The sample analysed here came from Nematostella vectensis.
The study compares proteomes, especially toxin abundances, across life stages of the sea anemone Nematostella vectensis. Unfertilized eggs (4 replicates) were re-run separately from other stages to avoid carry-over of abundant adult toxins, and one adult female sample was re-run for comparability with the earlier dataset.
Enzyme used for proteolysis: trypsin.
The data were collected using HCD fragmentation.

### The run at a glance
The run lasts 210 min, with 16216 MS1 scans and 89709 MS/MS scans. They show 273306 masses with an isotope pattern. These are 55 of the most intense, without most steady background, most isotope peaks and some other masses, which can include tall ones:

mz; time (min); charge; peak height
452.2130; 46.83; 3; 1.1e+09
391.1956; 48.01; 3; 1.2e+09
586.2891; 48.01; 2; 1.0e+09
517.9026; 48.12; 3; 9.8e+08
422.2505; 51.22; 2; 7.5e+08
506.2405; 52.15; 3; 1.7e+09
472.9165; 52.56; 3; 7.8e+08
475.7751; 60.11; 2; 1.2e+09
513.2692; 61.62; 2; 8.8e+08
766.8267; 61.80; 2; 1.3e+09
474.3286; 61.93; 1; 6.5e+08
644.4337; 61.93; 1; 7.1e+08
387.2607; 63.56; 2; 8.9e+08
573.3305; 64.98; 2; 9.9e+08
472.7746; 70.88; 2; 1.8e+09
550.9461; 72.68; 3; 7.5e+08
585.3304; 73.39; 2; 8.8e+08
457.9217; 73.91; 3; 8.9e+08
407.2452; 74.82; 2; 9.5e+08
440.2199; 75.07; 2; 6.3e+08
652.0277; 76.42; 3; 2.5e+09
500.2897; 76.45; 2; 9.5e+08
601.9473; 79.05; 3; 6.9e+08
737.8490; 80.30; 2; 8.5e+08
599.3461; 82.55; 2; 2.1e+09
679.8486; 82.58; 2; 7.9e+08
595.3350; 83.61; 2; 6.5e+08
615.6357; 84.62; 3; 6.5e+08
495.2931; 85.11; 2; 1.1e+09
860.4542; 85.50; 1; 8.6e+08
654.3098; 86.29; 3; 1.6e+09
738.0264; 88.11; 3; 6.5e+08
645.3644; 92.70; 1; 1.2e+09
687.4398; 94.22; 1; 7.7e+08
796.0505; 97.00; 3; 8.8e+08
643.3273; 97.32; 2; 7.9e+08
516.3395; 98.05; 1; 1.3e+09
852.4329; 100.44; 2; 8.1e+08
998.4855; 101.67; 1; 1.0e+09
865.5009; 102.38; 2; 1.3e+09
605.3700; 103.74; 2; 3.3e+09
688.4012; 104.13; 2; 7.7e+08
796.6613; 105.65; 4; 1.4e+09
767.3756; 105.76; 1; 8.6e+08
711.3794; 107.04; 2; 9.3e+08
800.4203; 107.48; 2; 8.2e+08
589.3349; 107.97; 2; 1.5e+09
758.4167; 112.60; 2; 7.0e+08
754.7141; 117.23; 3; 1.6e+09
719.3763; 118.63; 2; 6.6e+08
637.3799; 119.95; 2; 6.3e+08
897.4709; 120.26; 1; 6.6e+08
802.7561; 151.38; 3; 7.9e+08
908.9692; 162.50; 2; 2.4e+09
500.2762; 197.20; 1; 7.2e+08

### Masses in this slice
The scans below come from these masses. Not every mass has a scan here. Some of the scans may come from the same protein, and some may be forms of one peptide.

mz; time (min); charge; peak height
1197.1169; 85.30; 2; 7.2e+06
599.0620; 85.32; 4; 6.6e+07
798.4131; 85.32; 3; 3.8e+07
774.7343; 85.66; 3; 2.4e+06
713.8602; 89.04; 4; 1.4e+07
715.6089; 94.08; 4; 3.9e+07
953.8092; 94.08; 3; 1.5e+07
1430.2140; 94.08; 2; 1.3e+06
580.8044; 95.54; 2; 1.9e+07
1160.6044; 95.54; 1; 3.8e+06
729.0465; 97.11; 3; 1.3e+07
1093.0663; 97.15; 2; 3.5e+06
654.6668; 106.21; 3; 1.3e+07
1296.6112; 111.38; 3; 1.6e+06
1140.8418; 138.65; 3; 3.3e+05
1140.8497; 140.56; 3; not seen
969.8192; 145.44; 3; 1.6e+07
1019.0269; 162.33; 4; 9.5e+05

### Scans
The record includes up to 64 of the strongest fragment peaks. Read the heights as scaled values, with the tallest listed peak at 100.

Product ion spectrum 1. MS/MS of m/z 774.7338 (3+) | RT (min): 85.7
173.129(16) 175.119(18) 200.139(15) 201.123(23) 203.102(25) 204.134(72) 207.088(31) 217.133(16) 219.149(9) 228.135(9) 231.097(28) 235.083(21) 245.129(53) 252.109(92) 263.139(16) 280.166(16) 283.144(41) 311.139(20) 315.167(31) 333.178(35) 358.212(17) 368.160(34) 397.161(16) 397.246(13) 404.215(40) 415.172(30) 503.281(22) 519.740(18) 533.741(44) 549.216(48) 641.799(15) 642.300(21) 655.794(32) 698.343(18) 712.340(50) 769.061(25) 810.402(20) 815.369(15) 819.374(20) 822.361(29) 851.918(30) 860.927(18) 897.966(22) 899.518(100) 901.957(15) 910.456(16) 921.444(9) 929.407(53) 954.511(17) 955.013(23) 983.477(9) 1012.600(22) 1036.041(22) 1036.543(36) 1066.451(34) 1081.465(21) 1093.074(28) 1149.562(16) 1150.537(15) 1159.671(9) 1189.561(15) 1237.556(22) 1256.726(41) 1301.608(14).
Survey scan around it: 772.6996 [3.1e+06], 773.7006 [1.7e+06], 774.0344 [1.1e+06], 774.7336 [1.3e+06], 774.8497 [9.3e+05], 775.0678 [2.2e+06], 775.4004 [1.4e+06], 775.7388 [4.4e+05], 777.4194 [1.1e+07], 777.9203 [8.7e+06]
First choice: HNYLGQTDHPFLPVTVVAEGK
Posterior probability: 99%
Protein: Gelsolin-like domain-containing protein (NEMVEDRAFT_v1g98476, A7RZ88)
Assigned peaks:
- internal VT-CO, 173.129
- internal VT, 201.123
- y2, 204.134
- internal PF-CO, 217.133
- b2-NH3, 235.083
- internal PF, 245.129
- b2, 252.109
- y3-H2O, 315.167
- y3, 333.178
- internal PFL, 358.212
- b3-H2O, 397.161
- internal PVTV, 397.246
- y4, 404.215
- b3, 415.172
- y5, 503.281
- b9++, 533.741
- b11++, 655.794
- b12++, 712.340
- parent-NH3+++, 769.061
- b14++, 810.402
- b15-H2O++, 851.918
- b15++, 860.927
- y17++, 897.966
- y9, 899.518
- b16-NH3++, 901.957
- b16++, 910.456
- b8, 929.407
- y18++, 954.511
- y18++ M+1, 955.013
- y10, 1012.600
- y19++, 1036.041
- y19++ M+1, 1036.543
- b9, 1066.451
- y20++, 1093.074
- y11, 1159.671
- y12, 1256.726

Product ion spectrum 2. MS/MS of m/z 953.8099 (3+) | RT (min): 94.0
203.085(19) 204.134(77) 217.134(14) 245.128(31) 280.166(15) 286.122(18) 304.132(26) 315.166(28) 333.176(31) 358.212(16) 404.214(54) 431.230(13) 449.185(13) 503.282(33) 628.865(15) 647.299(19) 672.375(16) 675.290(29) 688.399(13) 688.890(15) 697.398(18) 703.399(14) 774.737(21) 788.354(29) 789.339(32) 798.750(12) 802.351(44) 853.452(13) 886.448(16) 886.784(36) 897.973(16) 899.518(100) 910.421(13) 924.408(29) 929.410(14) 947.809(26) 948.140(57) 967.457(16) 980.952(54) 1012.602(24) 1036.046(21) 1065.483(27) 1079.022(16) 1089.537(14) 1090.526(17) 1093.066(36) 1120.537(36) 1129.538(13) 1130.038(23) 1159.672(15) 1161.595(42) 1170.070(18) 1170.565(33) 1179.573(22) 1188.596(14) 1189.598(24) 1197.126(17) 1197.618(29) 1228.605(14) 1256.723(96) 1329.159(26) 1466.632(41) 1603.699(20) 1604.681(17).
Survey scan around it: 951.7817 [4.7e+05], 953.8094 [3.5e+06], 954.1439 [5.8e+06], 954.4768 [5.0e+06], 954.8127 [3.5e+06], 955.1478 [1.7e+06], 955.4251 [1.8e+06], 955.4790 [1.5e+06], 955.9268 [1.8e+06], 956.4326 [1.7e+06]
Compared with scan 1, the neutral mass is about 537.23 Da heavier. Recurring here: scan 1's y5, y9, y10, y11, y12, y17++, y19++ and y20++. Moved by the same mass, divided by the ion's charge: scan 1's b2 to 789.339 (b7 here), b8 to 1466.632 (b13 here), b9 to 1603.699 (b14 here), b9++ to 802.351 (b14++ here), b11++ to 924.408 (b16++ here).
First choice: AMTYAHNYLGQTDHPFLPVTVVAEGK
Posterior probability: 99%
Protein: Gelsolin-like domain-containing protein (NEMVEDRAFT_v1g98476, A7RZ88)
Assigned peaks:
- b2, 203.085
- y2, 204.134
- internal PF-CO, 217.134
- internal PF, 245.128
- b3-H2O, 286.122
- b3, 304.132
- y3-H2O, 315.166
- y3, 333.176
- internal PFL, 358.212
- y4, 404.214
- b4-H2O, 449.185
- y5, 503.282
- y12++, 628.865
- a6, 647.299
- b6, 675.290
- y13++, 697.398
- y7, 703.399
- b7, 789.339
- b14++, 802.351
- y24+++, 886.448
- y24+++ M+1, 886.784
- y17++, 897.973
- y9, 899.518
- b16++, 924.408
- parent-H2O+++, 947.809
- parent-NH3+++, 948.140
- b17++, 980.952
- y10, 1012.602
- y19++, 1036.046
- b9, 1065.483
- b19++, 1079.022
- y20++, 1093.066
- b20-H2O++, 1120.537
- b20++, 1129.538
- b20++ M+1, 1130.038
- y11, 1159.672
- y21++, 1161.595
- b21-H2O++, 1170.070
- b21-NH3++, 1170.565
- y22-NH3++, 1188.596
- b22++, 1228.605
- y12, 1256.723
- y24++, 1329.159
- b13, 1466.632
- b14, 1603.699

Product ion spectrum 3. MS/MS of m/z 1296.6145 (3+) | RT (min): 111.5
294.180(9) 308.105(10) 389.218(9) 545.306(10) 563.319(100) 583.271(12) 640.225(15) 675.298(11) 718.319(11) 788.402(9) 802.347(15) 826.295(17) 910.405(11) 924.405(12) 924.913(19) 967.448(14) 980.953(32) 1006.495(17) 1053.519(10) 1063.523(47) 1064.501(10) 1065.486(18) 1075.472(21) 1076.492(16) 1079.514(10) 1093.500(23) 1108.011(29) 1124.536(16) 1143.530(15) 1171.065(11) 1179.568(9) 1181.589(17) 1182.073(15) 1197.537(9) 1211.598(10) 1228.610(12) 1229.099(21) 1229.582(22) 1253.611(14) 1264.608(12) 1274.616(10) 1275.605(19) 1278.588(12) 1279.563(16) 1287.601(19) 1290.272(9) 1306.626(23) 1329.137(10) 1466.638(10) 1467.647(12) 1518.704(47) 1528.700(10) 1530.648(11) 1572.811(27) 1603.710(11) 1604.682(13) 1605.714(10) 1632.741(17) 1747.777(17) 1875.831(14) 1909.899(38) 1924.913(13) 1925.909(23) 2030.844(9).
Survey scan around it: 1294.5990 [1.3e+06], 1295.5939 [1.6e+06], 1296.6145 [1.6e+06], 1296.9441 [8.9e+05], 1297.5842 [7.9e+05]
First choice: AMTYAHNYLGQTDHPFLPVTVVAEGKETNDFNSAF selected as M+3
Posterior probability: 55%
Protein: Gelsolin-like domain-containing protein (NEMVEDRAFT_v1g98476, A7RZ88), if the peptide is right
Assigned peaks:
- b6, 675.298
- b14++, 802.347
- b16++, 924.405
- b16++ M+1, 924.913
- b17++, 980.953
- b9, 1065.486
- b22++, 1228.610
- b13, 1466.638
- b13 M+1, 1467.647
- y14, 1528.700
- b14, 1603.710
- y18, 1924.913
- y18 M+1, 1925.909

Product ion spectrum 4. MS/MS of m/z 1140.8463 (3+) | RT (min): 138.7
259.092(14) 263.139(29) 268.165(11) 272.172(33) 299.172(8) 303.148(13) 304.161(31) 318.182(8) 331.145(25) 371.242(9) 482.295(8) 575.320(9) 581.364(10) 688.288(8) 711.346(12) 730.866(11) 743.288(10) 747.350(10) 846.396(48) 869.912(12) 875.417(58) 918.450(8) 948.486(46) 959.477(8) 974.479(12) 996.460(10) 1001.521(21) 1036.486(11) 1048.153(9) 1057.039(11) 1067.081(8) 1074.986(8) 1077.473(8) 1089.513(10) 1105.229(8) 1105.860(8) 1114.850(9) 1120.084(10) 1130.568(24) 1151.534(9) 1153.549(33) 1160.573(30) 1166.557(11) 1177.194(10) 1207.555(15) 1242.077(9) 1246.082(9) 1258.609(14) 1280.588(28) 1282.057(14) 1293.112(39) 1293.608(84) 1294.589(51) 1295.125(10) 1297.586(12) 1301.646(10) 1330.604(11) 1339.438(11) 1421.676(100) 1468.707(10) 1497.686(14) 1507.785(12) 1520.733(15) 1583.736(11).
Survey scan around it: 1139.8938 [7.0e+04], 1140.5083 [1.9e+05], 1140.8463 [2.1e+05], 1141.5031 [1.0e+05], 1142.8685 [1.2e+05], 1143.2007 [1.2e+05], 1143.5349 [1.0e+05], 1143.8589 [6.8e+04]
First choice: SQLDSNDVFLFDTGC(+57.02)HC(+57.02)YVWVGAGASIDER selected as M+2
Posterior probability: 55%
Protein: Gelsolin-like domain-containing protein (NEMVEDRAFT_v1g98476, A7RZ88), if the peptide is right
Assigned peaks:
- y2, 304.161
- b7-NH3, 743.288
- y7, 747.350
- y9, 875.417
- y10, 974.479
- y11, 1160.573
- y22++, 1280.588

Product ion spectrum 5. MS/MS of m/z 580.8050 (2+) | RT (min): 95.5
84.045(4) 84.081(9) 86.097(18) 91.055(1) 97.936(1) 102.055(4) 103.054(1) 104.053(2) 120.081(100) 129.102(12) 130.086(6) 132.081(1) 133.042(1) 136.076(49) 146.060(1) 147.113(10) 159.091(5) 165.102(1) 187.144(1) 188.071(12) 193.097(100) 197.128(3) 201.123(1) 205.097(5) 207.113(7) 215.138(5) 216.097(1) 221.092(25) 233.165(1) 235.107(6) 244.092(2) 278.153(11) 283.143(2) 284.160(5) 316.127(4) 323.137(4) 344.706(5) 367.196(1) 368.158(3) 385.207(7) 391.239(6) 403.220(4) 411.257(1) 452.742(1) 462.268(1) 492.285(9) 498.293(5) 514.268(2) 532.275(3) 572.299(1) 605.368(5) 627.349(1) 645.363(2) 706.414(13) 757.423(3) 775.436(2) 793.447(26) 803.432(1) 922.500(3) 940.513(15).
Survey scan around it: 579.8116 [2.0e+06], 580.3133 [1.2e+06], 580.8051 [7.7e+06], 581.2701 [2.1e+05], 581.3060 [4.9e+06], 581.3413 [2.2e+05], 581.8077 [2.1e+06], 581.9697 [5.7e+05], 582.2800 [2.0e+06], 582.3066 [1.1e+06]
First choice: GYFSTLTIMK
Posterior probability: 99%
Protein: Gelsolin-like domain-containing protein (NEMVEDRAFT_v1g98476, A7RZ88)
Assigned peaks:
- immonium K-NH3, 84.081
- immonium L/I, 86.097
- immonium M, 104.053
- immonium F, 120.081
- y1-H2O, 129.102
- y1-NH3, 130.086
- immonium Y, 136.076
- y1, 147.113
- internal TL-CO, 187.144
- a2, 193.097
- internal TL-H2O, 197.128
- internal FS-CO, 207.113
- internal TL, 215.138
- b2, 221.092
- internal FS, 235.107
- y2, 278.153
- y6-H2O++, 344.706
- b3, 368.158
- y3, 391.239
- internal STLT, 403.220
- y4, 492.285
- y5, 605.368
- y6, 706.414
- y7-H2O, 775.436
- y7, 793.447
- y8-H2O, 922.500
- y8, 940.513

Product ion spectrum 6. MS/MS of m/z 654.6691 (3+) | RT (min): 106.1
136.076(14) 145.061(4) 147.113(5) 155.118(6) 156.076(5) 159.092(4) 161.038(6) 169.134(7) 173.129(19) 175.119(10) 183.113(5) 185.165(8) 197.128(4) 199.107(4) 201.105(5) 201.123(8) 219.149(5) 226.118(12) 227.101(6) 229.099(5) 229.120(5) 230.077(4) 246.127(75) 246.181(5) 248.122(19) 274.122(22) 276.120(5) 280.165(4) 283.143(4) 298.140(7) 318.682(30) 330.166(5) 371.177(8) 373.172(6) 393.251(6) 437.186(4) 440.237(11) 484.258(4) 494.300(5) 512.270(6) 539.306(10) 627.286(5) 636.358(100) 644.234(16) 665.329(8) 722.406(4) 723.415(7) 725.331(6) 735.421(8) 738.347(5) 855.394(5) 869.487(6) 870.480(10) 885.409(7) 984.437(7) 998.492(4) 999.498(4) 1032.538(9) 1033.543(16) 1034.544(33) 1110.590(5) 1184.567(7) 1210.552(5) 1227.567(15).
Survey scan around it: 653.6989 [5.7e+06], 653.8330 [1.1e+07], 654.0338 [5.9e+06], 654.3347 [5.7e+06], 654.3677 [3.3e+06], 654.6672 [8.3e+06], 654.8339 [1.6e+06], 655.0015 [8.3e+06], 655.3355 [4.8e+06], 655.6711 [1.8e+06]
First choice: (+43.01)-TVELDHFLNDVPVQHR
Posterior probability: 85%
Protein: Gelsolin-like domain-containing protein (NEMVEDRAFT_v1g98476, A7RZ88)
Assigned peaks:
- b1, 145.061
- y1, 175.119
- b2-H2O, 226.118
- y5++, 318.682
- b3, 373.172
- y3, 440.237
- y4, 539.306
- y5, 636.358
- y6, 735.421
- b6, 738.347
- b7, 885.409
- b8, 998.492
- b8 M+1, 999.498
- b10, 1227.567

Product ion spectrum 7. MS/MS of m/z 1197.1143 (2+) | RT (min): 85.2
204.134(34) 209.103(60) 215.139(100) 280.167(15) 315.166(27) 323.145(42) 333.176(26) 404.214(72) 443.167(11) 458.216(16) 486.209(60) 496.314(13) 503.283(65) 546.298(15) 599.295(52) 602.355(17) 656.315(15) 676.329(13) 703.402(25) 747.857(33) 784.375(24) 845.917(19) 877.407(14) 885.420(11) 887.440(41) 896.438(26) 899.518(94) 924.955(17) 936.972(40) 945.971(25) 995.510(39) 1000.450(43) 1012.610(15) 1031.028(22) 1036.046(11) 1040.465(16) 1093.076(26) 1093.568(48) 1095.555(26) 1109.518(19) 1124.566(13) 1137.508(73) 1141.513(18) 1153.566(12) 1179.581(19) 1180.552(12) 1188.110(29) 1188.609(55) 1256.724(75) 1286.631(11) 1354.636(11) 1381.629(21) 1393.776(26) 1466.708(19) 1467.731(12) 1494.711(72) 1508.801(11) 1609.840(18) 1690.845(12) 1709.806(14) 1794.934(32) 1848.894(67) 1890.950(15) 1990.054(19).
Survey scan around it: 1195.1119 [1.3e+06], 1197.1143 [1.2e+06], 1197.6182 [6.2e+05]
Relative to scan 1, this peptide measures about 71.03 Da heavier. Recurring here: scan 1's y3, y4, y5, y9, y10, y12, y19++ and y20++. Shifted by that mass, divided by the ion's charge: scan 1's b2 to 323.145 (b3 here), b3 to 486.209 (b4 here), b8 to 1000.450 (b9 here), b9 to 1137.508 (b10 here), b12++ to 747.857 (b13++ here).
First choice: AHNYLGQTDHPFLPVTVVAEGK
Posterior probability: 99%
Protein: Gelsolin-like domain-containing protein (NEMVEDRAFT_v1g98476, A7RZ88)
Assigned peaks:
- y2, 204.134
- b2, 209.103
- y3-H2O, 315.166
- b3, 323.145
- y3, 333.176
- y4, 404.214
- a4, 458.216
- b4, 486.209
- internal PVTVV, 496.314
- y5, 503.283
- b5, 599.295
- y6, 602.355
- b6, 656.315
- y7, 703.402
- b13++, 747.857
- b7, 784.375
- b15++, 845.917
- b8, 885.420
- b16-H2O++, 887.440
- b16++, 896.438
- y9, 899.518
- b17-H2O++, 936.972
- b17++, 945.971
- b18++, 995.510
- b9, 1000.450
- y10, 1012.610
- b19++, 1031.028
- y19++, 1036.046
- y20++, 1093.076
- y20++ M+1, 1093.568
- b20++, 1095.555
- a10, 1109.518
- b10, 1137.508
- parent-H2O++, 1188.110
- parent-NH3++, 1188.609
- y12, 1256.724
- b12, 1381.629
- y13, 1393.776
- a13, 1466.708
- b13, 1494.711
- y14, 1508.801
- y15, 1609.840
- b15, 1690.845
- y17, 1794.934
- b17, 1890.950

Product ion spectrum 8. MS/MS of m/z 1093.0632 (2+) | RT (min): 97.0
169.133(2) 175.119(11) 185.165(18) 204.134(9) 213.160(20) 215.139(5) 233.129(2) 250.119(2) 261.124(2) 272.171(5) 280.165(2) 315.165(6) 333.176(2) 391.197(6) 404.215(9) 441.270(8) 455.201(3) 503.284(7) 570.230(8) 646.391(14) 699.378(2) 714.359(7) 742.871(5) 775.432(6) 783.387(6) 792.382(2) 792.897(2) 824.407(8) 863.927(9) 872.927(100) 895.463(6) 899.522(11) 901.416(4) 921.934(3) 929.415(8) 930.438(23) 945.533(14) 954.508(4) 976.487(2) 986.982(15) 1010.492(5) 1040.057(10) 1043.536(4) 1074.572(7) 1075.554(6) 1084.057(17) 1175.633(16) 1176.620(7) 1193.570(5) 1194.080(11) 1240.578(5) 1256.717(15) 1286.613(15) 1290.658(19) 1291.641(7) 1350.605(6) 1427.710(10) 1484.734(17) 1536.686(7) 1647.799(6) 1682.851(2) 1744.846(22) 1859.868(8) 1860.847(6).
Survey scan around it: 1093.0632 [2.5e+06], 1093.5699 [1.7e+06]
Relative to scan 1, this peptide measures about 137.07 Da lighter. Shared peaks include scan 1's y2, y3, y4, y5, y9, y12 and y18++. Shifted by that mass, divided by the ion's charge: scan 1's b15++ to 792.382 (b14++ here).
First choice: NYLGQTDHPFLPVTVVAEGK
Posterior probability: 90%
Protein: Gelsolin-like domain-containing protein (NEMVEDRAFT_v1g98476, A7RZ88)
Assigned peaks:
- y2, 204.134
- a2, 250.119
- y3-H2O, 315.165
- y3, 333.176
- b3, 391.197
- y4, 404.215
- y5, 503.284
- b14-H2O++, 783.387
- b14++, 792.382
- y9, 899.522
- a8, 901.416
- b8, 929.415
- y18++, 954.508
- parent-H2O++, 1084.057
- y12, 1256.717
- b11, 1286.613
- b15, 1682.851

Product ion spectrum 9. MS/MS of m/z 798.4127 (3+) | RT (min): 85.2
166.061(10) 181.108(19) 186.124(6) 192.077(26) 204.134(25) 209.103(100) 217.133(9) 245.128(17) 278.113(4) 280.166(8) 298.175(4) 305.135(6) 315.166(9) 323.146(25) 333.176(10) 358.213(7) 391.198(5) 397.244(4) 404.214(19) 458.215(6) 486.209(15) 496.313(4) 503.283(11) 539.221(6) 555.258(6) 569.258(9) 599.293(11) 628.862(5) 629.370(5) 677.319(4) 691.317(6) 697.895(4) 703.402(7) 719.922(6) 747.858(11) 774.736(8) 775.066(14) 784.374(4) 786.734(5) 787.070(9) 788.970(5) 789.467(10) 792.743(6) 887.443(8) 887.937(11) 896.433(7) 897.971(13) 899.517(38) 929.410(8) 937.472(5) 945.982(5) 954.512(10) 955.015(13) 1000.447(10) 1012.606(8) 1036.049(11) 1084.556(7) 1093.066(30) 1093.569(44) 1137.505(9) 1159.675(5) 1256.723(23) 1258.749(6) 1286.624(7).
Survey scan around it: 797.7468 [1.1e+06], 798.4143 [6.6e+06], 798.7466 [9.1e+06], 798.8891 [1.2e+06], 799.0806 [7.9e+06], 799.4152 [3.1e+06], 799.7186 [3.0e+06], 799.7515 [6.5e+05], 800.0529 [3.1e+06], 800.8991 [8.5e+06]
The same neutral mass as scan 7, at another charge and at about the same time. The peaks in common include that scan's y4, y5, y7, y9, y10, y12, y19++ and y20++.
First choice: AHNYLGQTDHPFLPVTVVAEGK
Posterior probability: 99%
Protein: Gelsolin-like domain-containing protein (NEMVEDRAFT_v1g98476, A7RZ88)
Assigned peaks:
- a2, 181.108
- y2-H2O, 186.124
- y2, 204.134
- b2, 209.103
- internal PF-CO, 217.133
- internal PF, 245.128
- internal NY, 278.113
- internal PVT-H2O, 280.166
- internal PVT, 298.175
- b3-H2O, 305.135
- y3-H2O, 315.166
- b3, 323.146
- y3, 333.176
- internal PFL, 358.213
- internal NYL, 391.198
- internal PVTV, 397.244
- y4, 404.214
- a4, 458.215
- b4, 486.209
- internal PVTVV, 496.313
- y5, 503.283
- b10++, 569.258
- b5, 599.293
- y12++, 628.862
- b12++, 691.317
- y7, 703.402
- b13++, 747.858
- y21+++, 774.736
- y21+++ M+1, 775.066
- b7, 784.374
- parent-NH3+++, 792.743
- b16-H2O++, 887.443
- b16-NH3++, 887.937
- y17++, 897.971
- y9, 899.517
- b17-NH3++, 937.472
- b17++, 945.982
- y18++, 954.512
- y18++ M+1, 955.015
- b9, 1000.447
- y10, 1012.606
- y19++, 1036.049
- y20-NH3++, 1084.556
- y20++, 1093.066
- y20++ M+1, 1093.569
- b10, 1137.505
- y11, 1159.675
- y12, 1256.723

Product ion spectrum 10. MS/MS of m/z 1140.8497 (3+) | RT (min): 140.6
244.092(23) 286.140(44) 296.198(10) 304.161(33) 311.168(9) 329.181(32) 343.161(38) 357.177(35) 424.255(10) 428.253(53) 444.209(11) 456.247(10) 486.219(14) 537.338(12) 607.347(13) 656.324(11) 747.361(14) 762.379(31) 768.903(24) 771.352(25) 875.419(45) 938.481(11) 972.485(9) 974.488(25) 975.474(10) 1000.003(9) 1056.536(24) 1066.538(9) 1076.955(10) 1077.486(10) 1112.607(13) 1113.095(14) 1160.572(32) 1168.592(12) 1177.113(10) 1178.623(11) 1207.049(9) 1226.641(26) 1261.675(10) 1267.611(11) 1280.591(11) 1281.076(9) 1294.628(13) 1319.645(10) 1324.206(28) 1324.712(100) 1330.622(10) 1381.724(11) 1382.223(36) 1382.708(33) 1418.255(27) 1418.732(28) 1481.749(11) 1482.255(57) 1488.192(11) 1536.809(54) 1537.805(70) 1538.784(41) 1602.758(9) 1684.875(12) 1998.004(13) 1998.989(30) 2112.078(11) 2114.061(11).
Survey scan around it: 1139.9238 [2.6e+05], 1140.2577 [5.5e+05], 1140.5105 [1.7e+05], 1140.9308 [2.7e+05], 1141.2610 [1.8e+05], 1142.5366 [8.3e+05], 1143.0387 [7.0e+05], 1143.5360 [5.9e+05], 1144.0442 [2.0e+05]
First choice: SQLDSNDVFLFDTGC(+57.02)HC(+57.02)YVWVGAGASIDER selected as M+2
Posterior probability: 85%
Protein: Gelsolin-like domain-containing protein (NEMVEDRAFT_v1g98476, A7RZ88)
Assigned peaks:
- y2, 304.161
- b3-H2O, 311.168
- b3, 329.181
- b4, 444.209
- y7, 747.361
- y9, 875.419
- y10, 974.488
- y19++, 1076.955
- y11, 1160.572

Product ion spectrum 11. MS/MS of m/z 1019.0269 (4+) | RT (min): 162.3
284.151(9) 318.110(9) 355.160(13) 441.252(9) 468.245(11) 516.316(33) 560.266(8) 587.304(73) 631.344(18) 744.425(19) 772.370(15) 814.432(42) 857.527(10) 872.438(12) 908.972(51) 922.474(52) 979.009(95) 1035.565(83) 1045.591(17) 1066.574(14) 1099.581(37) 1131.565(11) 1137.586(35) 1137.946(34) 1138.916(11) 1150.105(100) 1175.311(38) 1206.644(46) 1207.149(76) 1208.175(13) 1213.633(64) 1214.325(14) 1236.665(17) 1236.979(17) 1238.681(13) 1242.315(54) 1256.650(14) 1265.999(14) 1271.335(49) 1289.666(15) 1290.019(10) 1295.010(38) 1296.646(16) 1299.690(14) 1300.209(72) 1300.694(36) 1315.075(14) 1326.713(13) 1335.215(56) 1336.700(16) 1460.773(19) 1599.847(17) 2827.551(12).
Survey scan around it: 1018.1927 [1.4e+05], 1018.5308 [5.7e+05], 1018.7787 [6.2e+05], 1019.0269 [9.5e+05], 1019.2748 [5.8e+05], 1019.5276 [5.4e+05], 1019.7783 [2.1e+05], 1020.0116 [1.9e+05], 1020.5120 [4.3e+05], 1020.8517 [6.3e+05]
First choice: unidentified

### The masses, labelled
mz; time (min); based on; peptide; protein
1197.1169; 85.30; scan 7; AHNYLGQTDHPFLPVTVVAEGK; Gelsolin-like domain-containing protein (A7RZ88)
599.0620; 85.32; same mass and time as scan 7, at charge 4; AHNYLGQTDHPFLPVTVVAEGK; Gelsolin-like domain-containing protein (A7RZ88)
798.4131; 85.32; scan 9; AHNYLGQTDHPFLPVTVVAEGK; Gelsolin-like domain-containing protein (A7RZ88)
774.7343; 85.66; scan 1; HNYLGQTDHPFLPVTVVAEGK; Gelsolin-like domain-containing protein (A7RZ88)
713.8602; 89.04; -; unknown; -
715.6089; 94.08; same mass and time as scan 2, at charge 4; AMTYAHNYLGQTDHPFLPVTVVAEGK; Gelsolin-like domain-containing protein (A7RZ88)
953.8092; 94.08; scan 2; AMTYAHNYLGQTDHPFLPVTVVAEGK; Gelsolin-like domain-containing protein (A7RZ88)
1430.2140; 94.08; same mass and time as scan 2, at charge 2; AMTYAHNYLGQTDHPFLPVTVVAEGK; Gelsolin-like domain-containing protein (A7RZ88)
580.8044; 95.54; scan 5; GYFSTLTIMK; Gelsolin-like domain-containing protein (A7RZ88)
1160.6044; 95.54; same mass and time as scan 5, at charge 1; GYFSTLTIMK; Gelsolin-like domain-containing protein (A7RZ88)
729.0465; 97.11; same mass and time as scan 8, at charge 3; NYLGQTDHPFLPVTVVAEGK; Gelsolin-like domain-containing protein (A7RZ88)
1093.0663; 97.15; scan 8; NYLGQTDHPFLPVTVVAEGK; Gelsolin-like domain-containing protein (A7RZ88)
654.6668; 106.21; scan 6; (+43.01)-TVELDHFLNDVPVQHR; Gelsolin-like domain-containing protein (A7RZ88)
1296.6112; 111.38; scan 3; AMTYAHNYLGQTDHPFLPVTVVAEGKETNDFNSAF selected as M+3 (uncertain); Gelsolin-like domain-containing protein (A7RZ88), if the peptide is right
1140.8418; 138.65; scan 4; SQLDSNDVFLFDTGC(+57.02)HC(+57.02)YVWVGAGASIDER selected as M+2 (uncertain); Gelsolin-like domain-containing protein (A7RZ88), if the peptide is right
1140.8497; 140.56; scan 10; SQLDSNDVFLFDTGC(+57.02)HC(+57.02)YVWVGAGASIDER selected as M+2; Gelsolin-like domain-containing protein (A7RZ88)
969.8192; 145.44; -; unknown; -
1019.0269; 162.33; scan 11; unknown; -

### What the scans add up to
- Scans 1, 2, 5, 6, 7, 8, 9 and 10: 7 peptides of Gelsolin-like domain-containing protein (NEMVEDRAFT_v1g98476, A7RZ88). These scans cover residues 113-128, 140-149, 282-311 and 314-339 of its 348 residues. Scans 3 and 4 may belong here too.